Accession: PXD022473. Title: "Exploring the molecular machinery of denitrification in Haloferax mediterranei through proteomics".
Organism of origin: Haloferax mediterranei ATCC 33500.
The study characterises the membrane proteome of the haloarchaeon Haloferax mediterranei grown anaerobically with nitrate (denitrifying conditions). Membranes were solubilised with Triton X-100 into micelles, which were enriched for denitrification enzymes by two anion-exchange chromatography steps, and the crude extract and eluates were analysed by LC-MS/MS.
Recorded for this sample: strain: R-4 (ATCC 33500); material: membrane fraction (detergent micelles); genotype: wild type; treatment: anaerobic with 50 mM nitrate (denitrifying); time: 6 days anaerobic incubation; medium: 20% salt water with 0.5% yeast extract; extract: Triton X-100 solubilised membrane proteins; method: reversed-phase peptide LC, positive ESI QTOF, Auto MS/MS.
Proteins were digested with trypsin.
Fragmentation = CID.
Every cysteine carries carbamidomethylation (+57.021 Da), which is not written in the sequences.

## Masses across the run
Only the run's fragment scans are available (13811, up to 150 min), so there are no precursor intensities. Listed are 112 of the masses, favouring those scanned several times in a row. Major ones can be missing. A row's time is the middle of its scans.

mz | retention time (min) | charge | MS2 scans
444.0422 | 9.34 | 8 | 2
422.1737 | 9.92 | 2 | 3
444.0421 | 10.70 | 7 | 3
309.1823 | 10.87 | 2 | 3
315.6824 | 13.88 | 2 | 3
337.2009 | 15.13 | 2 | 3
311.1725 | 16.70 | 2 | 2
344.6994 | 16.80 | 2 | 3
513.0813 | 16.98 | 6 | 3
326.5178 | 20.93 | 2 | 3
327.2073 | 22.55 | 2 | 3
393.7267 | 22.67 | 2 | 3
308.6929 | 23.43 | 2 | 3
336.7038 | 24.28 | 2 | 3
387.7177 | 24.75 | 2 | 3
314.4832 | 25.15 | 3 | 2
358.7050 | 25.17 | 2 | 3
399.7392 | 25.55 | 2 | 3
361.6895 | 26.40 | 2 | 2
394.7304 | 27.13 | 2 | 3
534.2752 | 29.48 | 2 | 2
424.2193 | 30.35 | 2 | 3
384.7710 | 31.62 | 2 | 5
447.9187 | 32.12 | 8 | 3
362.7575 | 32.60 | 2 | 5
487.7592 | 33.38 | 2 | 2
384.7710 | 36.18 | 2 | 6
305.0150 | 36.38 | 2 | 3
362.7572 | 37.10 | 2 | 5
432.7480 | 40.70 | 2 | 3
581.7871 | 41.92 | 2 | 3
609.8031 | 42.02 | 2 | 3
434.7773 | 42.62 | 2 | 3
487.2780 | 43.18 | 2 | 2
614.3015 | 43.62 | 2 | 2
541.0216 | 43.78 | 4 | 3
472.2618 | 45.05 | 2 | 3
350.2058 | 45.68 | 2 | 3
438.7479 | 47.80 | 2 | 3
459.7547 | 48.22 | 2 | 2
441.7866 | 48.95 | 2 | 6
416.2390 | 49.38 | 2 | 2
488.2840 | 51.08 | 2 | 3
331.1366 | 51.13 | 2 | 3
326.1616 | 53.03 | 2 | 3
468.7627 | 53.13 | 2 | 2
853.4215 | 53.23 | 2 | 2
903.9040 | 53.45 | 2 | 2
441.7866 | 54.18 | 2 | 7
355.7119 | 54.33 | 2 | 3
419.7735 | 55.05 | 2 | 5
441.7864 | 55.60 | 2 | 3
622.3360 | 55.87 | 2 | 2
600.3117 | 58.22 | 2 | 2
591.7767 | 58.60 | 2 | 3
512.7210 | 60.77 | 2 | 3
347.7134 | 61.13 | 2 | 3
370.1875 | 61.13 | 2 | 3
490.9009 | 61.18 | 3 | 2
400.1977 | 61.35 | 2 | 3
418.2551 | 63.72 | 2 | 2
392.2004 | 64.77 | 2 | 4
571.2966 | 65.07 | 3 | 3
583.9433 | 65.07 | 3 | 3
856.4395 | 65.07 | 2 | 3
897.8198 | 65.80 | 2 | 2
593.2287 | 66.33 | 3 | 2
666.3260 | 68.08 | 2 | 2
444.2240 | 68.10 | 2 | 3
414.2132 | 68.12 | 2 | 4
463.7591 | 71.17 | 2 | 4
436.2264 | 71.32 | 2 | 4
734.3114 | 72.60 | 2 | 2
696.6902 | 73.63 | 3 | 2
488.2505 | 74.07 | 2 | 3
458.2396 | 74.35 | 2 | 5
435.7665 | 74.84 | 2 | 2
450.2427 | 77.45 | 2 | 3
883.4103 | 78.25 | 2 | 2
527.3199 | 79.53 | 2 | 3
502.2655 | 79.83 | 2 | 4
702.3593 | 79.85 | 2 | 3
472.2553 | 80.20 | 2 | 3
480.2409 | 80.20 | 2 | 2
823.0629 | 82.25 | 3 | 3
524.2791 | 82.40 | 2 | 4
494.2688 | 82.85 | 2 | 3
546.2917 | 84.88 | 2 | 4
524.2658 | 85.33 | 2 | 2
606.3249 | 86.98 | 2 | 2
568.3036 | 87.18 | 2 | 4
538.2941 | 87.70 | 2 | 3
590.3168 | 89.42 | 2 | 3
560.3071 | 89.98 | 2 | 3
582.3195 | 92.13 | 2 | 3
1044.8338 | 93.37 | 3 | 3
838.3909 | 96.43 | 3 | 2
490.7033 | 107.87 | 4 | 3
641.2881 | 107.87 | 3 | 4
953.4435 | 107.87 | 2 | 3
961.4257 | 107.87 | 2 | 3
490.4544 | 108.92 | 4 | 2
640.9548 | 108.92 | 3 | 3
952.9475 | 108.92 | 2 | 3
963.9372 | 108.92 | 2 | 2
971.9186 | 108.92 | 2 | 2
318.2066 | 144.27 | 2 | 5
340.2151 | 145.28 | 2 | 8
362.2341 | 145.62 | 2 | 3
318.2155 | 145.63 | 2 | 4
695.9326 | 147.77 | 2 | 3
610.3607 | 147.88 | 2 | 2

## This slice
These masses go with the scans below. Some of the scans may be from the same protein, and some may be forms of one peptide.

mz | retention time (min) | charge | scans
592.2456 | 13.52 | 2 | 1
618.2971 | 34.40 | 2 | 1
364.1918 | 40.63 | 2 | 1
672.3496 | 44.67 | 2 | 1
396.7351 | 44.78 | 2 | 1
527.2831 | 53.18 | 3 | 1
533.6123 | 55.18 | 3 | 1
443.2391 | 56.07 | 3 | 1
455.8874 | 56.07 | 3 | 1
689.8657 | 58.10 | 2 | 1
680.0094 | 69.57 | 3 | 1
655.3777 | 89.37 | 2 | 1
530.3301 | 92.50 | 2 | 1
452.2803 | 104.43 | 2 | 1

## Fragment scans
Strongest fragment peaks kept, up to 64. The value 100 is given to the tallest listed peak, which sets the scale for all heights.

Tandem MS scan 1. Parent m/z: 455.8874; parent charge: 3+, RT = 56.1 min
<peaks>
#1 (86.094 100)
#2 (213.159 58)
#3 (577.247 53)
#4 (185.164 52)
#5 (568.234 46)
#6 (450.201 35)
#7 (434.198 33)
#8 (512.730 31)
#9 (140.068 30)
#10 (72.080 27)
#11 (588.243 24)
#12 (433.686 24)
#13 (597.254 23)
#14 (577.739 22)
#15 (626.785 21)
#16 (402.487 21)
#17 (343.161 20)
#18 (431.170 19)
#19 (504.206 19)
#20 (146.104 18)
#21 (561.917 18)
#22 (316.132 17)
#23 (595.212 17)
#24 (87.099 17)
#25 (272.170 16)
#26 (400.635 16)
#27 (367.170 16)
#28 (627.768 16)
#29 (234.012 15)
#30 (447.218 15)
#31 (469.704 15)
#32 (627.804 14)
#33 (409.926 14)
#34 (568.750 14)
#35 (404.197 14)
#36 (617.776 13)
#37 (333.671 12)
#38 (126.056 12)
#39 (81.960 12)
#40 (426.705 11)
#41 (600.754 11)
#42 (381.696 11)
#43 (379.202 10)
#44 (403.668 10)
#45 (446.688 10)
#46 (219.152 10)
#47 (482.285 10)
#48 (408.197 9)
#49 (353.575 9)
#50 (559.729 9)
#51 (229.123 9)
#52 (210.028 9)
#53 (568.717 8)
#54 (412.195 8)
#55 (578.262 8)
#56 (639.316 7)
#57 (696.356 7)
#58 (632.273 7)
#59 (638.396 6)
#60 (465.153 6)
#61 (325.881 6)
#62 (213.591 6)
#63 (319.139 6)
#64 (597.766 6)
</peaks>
Annotated peaks: -
Possible peptides: not identified

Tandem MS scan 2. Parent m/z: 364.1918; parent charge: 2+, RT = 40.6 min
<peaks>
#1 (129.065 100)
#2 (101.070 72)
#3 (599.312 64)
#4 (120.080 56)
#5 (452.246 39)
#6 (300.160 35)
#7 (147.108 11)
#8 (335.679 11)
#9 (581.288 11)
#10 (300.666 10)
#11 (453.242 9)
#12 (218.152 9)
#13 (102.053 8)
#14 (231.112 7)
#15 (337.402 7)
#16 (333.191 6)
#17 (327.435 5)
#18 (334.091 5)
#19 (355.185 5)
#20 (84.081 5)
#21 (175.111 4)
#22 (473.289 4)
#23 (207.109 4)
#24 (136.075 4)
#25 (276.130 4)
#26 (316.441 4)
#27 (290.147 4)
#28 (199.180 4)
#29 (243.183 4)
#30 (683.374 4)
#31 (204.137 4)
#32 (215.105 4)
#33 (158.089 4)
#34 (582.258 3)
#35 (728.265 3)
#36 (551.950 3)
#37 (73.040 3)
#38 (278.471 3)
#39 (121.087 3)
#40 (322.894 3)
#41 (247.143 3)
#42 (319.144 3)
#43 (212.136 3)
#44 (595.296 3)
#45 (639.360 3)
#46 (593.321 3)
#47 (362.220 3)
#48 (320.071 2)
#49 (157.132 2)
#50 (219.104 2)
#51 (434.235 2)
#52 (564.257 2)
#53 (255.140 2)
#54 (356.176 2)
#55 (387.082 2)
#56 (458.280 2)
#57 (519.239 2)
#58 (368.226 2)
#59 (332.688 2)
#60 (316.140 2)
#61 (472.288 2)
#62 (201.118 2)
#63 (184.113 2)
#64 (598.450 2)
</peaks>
Annotated peaks:
y(4)+	452.246
y(5)+ +F	599.312
y(5)++	300.160
y(6)++ +A	335.679
b(2)+ +GA	129.065
b(3)+ +F	276.130
y(4)-H2O+	434.235
a(2)+	101.070
precursor-H2O++	355.185
immonium K-NH3	84.081
immonium F	120.080
Possible peptides: {"GAFSFAK": "85%"}

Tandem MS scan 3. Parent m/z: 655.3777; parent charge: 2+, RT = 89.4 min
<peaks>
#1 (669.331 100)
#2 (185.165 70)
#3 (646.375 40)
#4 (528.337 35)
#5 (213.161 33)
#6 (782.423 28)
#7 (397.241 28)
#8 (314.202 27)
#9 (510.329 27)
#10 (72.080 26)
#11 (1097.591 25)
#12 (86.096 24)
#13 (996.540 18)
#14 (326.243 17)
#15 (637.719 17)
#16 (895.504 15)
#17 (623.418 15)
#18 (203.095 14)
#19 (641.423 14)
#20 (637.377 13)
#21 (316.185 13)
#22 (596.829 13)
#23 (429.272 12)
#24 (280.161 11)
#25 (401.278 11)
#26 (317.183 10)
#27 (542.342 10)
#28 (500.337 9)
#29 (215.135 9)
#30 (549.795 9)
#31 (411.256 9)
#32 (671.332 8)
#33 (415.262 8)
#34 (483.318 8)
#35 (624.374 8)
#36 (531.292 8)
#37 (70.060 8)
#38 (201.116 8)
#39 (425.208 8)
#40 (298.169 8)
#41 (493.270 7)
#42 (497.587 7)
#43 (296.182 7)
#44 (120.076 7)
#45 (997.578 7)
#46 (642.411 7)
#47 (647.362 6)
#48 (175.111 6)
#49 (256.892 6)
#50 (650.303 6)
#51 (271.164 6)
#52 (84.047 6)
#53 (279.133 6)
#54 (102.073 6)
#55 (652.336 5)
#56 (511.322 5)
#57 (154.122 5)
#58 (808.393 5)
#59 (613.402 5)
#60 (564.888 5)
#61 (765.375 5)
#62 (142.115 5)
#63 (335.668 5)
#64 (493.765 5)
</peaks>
Annotated peaks:
y(3)+ +SYR	425.208
y(5)+ +PF	669.331
y(6)+ +I	782.423
y(7)+ +L	895.504
y(8)+ +T	996.540
y(9)+ +T	1097.591
b(2)+ +VL	213.161
b(3)+ +T	314.202
b(4)+ +T	415.262
b(5)+ +L	528.337
b(6)+ +I	641.423
y(10)-H2O++	596.829
b(4)-H2O+	397.241
b(5)-H2O+	510.329
b(6)-H2O+	623.418
a(2)+	185.165
precursor-H2O++	646.375
internal LTT	316.185
internal LTTL	429.272
immonium V	72.080
immonium L/I	86.096
Possible peptides: {"VLTTLIPFSYR": "99%"}

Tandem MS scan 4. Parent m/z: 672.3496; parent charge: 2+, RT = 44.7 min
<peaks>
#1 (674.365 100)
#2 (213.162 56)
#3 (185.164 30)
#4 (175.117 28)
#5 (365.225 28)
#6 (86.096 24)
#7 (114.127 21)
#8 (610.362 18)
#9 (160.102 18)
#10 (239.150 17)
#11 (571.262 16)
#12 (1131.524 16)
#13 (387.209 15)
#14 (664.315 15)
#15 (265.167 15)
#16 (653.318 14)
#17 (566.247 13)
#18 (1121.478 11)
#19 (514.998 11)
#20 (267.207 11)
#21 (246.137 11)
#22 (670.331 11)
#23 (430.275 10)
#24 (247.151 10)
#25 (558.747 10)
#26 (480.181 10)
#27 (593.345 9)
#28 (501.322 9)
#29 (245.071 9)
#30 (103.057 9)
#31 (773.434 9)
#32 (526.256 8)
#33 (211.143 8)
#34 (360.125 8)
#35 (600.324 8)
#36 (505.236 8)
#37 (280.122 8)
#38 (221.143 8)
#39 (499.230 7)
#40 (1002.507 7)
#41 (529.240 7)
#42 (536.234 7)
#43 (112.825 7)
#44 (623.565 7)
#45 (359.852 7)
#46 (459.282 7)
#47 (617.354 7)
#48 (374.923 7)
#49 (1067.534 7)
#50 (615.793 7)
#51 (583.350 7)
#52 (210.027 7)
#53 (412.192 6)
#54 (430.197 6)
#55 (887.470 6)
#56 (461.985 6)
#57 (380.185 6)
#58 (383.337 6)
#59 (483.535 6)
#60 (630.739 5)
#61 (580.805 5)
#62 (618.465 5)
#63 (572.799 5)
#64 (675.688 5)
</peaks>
Annotated peaks:
y(1)+ +R	175.117
y(4)+ +AIA	430.275
y(6)+ +PM(+15.99)	674.365
y(7)+ +V	773.434
y(8)+ +N	887.470
y(9)+ +D	1002.507
y(10)+ +E	1131.524
b(2)+ +IV	213.162
b(5)+ +EDN	571.262
b(6)+ +V	670.331
y(6)-CH4SO+	610.362
b(6)-NH3+	653.318
a(2)+	185.164
immonium L/I	86.096
Possible peptides: {"IVEDNVPM(+15.99)AIAR": "99%"}

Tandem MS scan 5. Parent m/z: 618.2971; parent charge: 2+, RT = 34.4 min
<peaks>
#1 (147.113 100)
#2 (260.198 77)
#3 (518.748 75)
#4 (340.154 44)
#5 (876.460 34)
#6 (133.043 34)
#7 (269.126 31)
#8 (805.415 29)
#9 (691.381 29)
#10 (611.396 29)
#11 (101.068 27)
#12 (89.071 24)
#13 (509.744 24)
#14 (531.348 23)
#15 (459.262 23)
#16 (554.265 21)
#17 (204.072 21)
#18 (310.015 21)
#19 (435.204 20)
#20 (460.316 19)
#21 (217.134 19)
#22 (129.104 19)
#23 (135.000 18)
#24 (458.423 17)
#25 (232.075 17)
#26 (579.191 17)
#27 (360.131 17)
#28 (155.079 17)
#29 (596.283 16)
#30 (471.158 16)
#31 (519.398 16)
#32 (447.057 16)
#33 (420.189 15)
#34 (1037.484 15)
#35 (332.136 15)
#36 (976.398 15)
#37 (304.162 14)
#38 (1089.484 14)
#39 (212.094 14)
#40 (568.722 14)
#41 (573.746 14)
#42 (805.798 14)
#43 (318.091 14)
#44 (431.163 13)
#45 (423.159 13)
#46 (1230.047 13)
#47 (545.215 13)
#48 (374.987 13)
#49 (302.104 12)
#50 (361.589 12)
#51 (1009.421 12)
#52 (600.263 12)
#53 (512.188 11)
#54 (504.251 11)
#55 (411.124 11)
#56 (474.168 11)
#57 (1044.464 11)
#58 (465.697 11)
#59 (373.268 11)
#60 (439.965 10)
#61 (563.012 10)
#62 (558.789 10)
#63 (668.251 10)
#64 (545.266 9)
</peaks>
Annotated peaks:
y(1)+ +K	147.113
y(2)+ +L	260.198
y(4)+ +SI	460.316
y(5)+ +A	531.348
y(6)+ +C	691.381
y(7)+ +N	805.415
y(8)+ +A	876.460
y(9)++ +C	518.748
y(10)++ +A	554.265
b(4)+	360.131
b(5)+ +A	431.163
b(6)+ +N	545.215
b(10)+	976.398
b(11)+ +L	1089.484
y(1)-H2O+	129.104
y(9)-H2O++	509.744
y(10)-H2O++	545.266
a(4)+	332.136
immonium C(cam)	133.043
Possible peptides: {"AGACANCASILK": "99%"}

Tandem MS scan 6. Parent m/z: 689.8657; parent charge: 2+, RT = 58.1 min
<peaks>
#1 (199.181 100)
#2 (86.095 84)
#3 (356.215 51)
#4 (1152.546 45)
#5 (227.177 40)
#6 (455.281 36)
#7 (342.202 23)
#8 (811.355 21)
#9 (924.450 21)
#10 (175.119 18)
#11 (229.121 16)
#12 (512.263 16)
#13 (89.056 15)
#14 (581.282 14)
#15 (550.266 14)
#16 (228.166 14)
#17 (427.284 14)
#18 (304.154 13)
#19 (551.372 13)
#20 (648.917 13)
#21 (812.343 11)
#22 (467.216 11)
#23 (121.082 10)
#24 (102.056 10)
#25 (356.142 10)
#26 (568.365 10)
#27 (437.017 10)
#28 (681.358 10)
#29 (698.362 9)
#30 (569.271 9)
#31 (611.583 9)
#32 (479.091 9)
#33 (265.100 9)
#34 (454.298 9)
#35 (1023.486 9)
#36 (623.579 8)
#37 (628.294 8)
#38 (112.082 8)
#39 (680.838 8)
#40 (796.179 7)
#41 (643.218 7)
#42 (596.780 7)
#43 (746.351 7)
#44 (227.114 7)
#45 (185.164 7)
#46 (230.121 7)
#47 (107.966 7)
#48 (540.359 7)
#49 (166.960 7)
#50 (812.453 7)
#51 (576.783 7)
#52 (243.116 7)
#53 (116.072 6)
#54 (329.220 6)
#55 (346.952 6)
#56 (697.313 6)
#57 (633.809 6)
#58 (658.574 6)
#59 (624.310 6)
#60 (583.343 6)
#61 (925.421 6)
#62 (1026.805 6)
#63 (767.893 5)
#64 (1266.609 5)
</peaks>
Annotated peaks:
y(1)+ +R	175.119
y(3)+ +YE	467.216
y(5)+ +ET	697.313
y(6)+ +N	811.355
y(7)+ +I	924.450
y(8)++ +V	512.263
y(9)+ +E	1152.546
y(9)++	576.783
b(2)+ +LI	227.177
b(3)+ +E	356.215
b(4)+ +V	455.281
b(5)+ +I	568.365
y(4)-H2O+	550.266
y(10)-H2O++	624.310
a(2)+	199.181
precursor-NH3++	681.358
internal IEV	342.202
immonium L/I	86.095
immonium E	102.056
Possible peptides: {"LIEVINETYER": "99%"}

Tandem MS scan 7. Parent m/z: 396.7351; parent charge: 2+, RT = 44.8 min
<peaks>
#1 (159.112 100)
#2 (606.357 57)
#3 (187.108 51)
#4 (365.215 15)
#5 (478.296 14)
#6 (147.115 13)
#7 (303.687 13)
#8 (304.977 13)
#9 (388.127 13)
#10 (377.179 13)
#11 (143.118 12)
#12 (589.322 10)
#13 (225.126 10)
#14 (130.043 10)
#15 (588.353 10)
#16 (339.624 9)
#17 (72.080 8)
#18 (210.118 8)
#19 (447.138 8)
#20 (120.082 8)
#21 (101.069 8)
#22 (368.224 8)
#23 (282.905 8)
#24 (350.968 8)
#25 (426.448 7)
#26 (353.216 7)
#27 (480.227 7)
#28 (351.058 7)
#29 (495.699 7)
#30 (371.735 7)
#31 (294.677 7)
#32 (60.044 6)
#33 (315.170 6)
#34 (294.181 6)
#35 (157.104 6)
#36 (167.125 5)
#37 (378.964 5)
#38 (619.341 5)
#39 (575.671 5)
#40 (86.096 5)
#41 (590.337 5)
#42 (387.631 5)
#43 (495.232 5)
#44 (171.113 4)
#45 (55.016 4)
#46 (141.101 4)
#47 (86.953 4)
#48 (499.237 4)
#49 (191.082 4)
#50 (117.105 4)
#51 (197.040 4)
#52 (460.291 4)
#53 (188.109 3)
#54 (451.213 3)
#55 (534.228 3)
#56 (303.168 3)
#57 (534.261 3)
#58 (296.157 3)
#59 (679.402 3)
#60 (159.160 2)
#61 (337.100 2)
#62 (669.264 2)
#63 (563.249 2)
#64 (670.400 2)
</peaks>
Annotated peaks:
y(1)+ +K	147.115
y(2)+ +F	294.181
y(3)+ +A	365.215
y(4)+ +L	478.296
y(5)+ +Q	606.357
y(5)++	303.687
y(6)++ +V	353.216
b(2)+ +SV	187.108
b(3)+ +Q	315.170
y(4)-H2O+	460.291
a(1)+	60.044
a(2)+	159.112
immonium V	72.080
immonium L/I	86.096
immonium F	120.082
Possible peptides: {"SVQLAFK": "99%"}

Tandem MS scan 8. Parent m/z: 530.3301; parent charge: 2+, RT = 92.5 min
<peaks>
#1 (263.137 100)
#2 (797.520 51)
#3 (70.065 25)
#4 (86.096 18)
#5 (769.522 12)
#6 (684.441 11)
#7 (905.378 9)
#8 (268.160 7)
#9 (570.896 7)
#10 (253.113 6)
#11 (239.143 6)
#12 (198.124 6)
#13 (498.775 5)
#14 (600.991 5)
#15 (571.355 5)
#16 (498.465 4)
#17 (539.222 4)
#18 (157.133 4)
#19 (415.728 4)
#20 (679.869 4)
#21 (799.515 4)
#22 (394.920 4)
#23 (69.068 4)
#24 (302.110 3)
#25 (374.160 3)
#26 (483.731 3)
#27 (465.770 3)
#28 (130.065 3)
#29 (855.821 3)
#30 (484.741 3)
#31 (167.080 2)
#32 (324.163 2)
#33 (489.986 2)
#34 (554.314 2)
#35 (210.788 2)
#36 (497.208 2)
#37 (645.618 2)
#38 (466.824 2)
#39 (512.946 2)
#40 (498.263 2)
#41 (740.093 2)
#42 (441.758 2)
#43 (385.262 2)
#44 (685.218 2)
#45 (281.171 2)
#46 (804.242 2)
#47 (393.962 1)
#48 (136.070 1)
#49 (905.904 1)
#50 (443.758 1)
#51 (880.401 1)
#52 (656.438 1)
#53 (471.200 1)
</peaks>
Annotated peaks: -
Possible peptides: unknown

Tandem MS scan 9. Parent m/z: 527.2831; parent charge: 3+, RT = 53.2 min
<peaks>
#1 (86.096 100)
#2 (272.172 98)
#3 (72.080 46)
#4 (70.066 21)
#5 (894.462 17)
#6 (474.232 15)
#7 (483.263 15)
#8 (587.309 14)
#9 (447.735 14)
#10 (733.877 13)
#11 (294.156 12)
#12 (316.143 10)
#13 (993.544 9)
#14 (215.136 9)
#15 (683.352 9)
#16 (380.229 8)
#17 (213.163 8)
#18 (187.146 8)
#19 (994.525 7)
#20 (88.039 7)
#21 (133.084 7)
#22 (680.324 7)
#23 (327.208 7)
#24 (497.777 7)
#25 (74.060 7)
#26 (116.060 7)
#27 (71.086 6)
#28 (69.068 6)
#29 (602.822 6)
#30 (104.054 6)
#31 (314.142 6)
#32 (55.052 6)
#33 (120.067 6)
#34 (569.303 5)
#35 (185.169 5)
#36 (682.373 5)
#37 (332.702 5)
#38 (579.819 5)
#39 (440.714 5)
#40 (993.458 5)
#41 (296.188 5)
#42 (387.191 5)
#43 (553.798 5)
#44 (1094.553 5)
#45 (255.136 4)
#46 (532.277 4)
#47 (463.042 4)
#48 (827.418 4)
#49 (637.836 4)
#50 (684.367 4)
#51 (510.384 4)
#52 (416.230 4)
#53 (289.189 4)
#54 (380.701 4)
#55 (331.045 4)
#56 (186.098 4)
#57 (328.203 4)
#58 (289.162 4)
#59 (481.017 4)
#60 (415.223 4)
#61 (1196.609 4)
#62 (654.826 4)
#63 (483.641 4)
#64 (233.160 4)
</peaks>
Annotated peaks:
y(2)+ +PR	272.172
y(3)+ +D	387.191
y(4)+ +S	474.232
y(5)+ +L	587.309
y(5)++	294.156
y(12)++	683.352
y(13)++ +T	733.877
b(2)+ +IT	215.136
b(6)+	682.373
b(8)+ +PD	894.462
b(8)++	447.735
b(9)+ +V	993.544
b(10)++ +L	553.798
b(12)++ +SD	654.826
y(5)-H2O+	569.303
a(2)+	187.146
immonium P	70.066
immonium V	72.080
immonium T	74.060
immonium L/I	86.096
immonium D	88.039
Possible peptides: {"ITVRPDPDVLSDPR": "99%"}

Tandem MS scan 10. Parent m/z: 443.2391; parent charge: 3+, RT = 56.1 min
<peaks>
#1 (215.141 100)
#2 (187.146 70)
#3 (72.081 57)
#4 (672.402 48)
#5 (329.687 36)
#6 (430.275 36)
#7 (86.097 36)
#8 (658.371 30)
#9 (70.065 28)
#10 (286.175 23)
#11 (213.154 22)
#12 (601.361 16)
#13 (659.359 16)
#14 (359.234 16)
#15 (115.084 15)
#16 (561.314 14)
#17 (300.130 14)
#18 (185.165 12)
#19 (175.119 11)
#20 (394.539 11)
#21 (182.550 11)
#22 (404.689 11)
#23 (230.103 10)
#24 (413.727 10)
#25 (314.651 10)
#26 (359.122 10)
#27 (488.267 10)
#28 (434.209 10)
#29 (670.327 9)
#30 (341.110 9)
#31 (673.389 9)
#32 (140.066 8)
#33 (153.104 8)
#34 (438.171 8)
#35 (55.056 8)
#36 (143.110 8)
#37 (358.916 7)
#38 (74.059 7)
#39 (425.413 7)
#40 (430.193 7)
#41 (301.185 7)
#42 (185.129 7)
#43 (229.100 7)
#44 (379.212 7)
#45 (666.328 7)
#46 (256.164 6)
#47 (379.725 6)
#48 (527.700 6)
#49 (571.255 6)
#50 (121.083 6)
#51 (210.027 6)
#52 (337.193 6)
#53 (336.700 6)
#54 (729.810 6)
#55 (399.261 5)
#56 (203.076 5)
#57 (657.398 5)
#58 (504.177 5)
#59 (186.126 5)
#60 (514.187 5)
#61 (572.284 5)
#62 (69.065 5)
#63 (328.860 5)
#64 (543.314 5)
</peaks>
Compared with scan 4, the neutral mass is about 15.99 Da lighter. Recurring here: scan 4's b(6)+, y(1)+ and y(4)+. Moved by the same mass: scan 4's y(6)+ to 658.371.
Annotated peaks:
y(1)+ +R	175.119
y(3)+ +IA	359.234
y(4)+ +A	430.275
y(5)+ +M	561.314
y(6)+ +P	658.371
y(6)++	329.687
b(6)+	670.327
a(2)+	185.165
internal AIA	256.164
immonium P	70.065
immonium V	72.081
immonium L/I	86.097
Possible peptides: {"IVEDNVPMAIAR": "90%"}
Probably co-isolated: TIALELAR, 2+, precursor 443.77. Ions: b(3)+ 286.175, b(4)+ 399.261, y(5)+ 601.361, y(6)+ 672.402

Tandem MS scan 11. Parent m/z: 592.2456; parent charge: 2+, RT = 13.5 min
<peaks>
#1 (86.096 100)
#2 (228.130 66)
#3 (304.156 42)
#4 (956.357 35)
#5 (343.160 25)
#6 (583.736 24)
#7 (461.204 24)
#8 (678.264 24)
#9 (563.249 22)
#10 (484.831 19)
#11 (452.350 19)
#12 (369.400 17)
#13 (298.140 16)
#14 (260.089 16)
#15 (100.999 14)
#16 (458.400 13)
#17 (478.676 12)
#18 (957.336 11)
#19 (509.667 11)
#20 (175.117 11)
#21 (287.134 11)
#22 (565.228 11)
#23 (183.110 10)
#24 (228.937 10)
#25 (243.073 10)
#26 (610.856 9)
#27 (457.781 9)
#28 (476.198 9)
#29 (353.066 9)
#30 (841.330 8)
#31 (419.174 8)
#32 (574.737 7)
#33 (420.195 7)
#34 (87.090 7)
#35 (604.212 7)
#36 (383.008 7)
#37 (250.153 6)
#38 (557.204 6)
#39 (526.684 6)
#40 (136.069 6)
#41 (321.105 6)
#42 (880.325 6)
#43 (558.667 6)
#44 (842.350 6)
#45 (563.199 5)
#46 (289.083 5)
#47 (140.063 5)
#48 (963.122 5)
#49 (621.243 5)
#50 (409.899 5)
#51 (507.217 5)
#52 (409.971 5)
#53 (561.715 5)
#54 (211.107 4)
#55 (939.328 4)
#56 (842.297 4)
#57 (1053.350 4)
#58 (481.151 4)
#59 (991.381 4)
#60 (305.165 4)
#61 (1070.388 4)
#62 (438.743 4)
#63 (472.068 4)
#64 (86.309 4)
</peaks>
Annotated peaks:
y(1)+ +R	175.117
y(2)+ +E	304.156
y(4)+ +GD	476.198
y(5)+ +S	563.249
y(6)+ +D	678.264
y(7)+ +Y	841.330
y(8)+ +D	956.357
y(8)++	478.676
y(9)+ +N	1070.388
b(2)+ +LN	228.130
b(3)+ +D	343.160
b(5)+ +YD	621.243
b(8)+ +SGD	880.325
y(2)-NH3+	287.134
y(8)-NH3+	939.328
y(9)-NH3+	1053.350
y(9)-H2O++	526.684
b(2)-NH3+	211.107
b(5)-NH3+	604.212
b(9)-H2O+	991.381
precursor-NH3++	583.736
internal DYDS	481.151
immonium L/I	86.096
Possible peptides: {"LNDYDSGDER": "99%"}

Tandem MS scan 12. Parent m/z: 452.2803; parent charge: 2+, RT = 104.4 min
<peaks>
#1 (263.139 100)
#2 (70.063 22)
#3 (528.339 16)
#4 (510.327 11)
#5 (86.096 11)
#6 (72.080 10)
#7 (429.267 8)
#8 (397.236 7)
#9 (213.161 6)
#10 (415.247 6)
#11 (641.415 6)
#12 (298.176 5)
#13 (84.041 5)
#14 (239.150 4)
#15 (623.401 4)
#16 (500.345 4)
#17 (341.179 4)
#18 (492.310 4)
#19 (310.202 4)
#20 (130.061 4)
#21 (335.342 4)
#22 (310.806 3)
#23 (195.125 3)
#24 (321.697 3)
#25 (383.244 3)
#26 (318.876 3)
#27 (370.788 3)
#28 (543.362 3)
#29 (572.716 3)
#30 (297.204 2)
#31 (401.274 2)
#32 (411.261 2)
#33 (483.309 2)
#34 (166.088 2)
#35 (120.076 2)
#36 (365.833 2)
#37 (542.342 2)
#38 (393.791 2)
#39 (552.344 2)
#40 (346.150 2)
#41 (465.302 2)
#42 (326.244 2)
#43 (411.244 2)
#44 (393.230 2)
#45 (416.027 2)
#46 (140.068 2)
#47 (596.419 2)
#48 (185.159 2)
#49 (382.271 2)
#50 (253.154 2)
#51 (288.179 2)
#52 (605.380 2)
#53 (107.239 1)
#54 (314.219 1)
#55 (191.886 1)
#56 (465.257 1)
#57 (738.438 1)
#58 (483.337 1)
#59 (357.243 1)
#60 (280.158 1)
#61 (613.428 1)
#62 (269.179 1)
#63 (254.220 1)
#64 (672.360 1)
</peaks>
Against scan 3, this peptide measures about 406.19 Da lighter. Shared peaks include scan 3's b(2)+, b(5)+ and b(6)+. Moved by the same mass: that scan's y(5)+ to 263.139 (y(2)+ here).
Annotated peaks:
y(1)+ +F	166.088
y(2)+ +P	263.139
b(2)+ +VL	213.161
b(4)+ +TT	415.247
b(5)+ +L	528.339
b(6)+ +I	641.415
b(5)-H2O+	510.327
b(6)-H2O+	623.401
a(5)+	500.345
a(6)+	613.428
immonium P	70.063
immonium V	72.080
immonium L/I	86.096
Possible peptides: {"VLTTLIPF": "95%"}

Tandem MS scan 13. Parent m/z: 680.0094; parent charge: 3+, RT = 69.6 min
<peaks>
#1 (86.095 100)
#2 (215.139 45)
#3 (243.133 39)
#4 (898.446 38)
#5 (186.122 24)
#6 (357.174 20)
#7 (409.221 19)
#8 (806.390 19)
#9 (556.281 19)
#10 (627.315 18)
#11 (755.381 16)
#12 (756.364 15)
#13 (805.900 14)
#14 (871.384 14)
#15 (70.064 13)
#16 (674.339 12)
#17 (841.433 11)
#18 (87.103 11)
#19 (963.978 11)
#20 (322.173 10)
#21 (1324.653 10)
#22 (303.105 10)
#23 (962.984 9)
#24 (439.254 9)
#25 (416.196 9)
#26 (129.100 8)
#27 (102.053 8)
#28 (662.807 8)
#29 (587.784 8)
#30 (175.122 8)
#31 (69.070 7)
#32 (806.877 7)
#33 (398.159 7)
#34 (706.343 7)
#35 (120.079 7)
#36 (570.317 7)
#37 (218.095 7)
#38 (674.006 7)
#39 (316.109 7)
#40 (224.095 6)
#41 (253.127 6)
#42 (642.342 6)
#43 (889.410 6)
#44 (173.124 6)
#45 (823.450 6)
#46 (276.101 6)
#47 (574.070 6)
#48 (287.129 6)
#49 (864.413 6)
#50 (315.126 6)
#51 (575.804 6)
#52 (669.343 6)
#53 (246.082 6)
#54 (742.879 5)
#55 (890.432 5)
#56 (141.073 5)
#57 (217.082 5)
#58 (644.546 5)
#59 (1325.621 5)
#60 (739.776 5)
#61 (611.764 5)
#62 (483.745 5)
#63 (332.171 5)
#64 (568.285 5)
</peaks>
Annotated peaks:
y(1)+ +R	175.122
y(3)+ +SF	409.221
y(4)+ +F	556.281
y(5)+ +A	627.315
y(6)+ +E	756.364
y(7)+ +D	871.384
y(12)+	1324.653
y(14)++ +GK	755.381
y(15)++ +T	805.900
y(16)++ +A	841.433
y(17)++ +N	898.446
y(18)++ +E	962.984
b(2)+ +IE	243.133
b(3)+ +N	357.174
b(14)++	706.343
y(8)-H2O++	483.745
b(12)-NH3++	575.804
b(16)-H2O++	806.390
b(16)-NH3++	806.877
a(2)+	215.139
precursor-H2O+++	674.006
precursor-NH3+++	674.339
internal GK	186.122
internal ENA	315.126
internal DEA	316.109
immonium P	70.064
immonium L/I	86.095
immonium E	102.053
immonium F	120.079
Possible peptides: {"IENATGKPVGSIDEAFSFR": "99%"}

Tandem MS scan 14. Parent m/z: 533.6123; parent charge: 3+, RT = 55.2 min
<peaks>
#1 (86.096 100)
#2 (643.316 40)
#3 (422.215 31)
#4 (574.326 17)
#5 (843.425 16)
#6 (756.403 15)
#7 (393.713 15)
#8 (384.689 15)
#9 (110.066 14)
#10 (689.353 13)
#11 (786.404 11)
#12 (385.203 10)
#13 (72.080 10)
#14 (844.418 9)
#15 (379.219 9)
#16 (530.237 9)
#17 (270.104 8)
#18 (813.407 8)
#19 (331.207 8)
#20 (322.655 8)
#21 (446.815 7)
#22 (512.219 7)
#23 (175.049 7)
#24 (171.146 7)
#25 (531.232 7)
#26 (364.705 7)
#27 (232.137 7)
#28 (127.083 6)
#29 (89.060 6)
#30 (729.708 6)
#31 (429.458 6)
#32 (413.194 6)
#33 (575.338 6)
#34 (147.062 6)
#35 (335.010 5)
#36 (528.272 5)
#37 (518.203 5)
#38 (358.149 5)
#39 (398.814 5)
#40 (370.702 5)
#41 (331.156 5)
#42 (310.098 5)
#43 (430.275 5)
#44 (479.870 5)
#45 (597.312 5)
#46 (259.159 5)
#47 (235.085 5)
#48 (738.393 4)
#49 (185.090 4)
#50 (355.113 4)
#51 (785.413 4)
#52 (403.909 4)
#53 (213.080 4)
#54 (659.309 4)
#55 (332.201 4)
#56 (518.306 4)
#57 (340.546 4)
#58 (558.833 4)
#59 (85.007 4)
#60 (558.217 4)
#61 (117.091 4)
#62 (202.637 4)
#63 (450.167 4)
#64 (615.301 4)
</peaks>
Annotated peaks:
y(2)+ +GR	232.137
y(3)+ +V	331.207
y(4)+ +V	430.275
y(5)++ +S	259.159
y(6)+ +G	574.326
y(7)+ +D	689.353
y(8)+ +P	786.404
y(9)+ +G	843.425
y(9)++	422.215
b(4)+	530.237
b(5)+ +L	643.316
b(6)+ +L	756.403
b(4)-H2O+	512.219
b(6)-H2O+	738.393
internal GPD	270.104
immonium V	72.080
immonium L/I	86.096
Possible peptides: {"HTYQLLGPDGSVVGR": "99%"}

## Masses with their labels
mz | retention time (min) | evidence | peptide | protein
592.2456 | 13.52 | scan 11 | LNDYDSGDER | Uncharacterized protein (I3R5Y6)
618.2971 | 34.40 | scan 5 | AGACANCASILK | fdx
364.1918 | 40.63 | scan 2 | GAFSFAK | Uncharacterized protein (I3R5Y6)
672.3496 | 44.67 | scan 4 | IVEDNVPM(+15.99)AIAR | Uncharacterized protein (I3R5Y6)
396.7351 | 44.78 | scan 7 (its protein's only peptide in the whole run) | SVQLAFK | ilvB3 (rests on one peptide)
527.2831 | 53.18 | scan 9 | ITVRPDPDVLSDPR | epf2
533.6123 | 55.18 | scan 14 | HTYQLLGPDGSVVGR | Uncharacterized protein (I3R5Y6)
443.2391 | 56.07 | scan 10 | IVEDNVPMAIAR | Uncharacterized protein (I3R5Y6)
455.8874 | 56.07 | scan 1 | no label | -
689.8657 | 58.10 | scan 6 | LIEVINETYER | epf2
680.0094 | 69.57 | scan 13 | IENATGKPVGSIDEAFSFR | Uncharacterized protein (I3R5Y6)
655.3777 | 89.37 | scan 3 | VLTTLIPFSYR | Uncharacterized protein (I3R5Y6)
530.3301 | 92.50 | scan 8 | no label | -
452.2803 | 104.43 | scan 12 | VLTTLIPF | Uncharacterized protein (I3R5Y6)

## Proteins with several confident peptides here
- Scans 2, 3, 4, 10, 11, 12, 13 and 14: 7 peptides of Uncharacterized protein (HFX_1950, I3R5Y6). These scans cover residues 44-53, 85-118 and 120-149 of its 179 residues.
- Scans 6 and 9: 2 peptides of Transcription termination factor FttA (epf2, I3R2V9). These scans cover residues 63-76 and 398-408 of its 640 residues.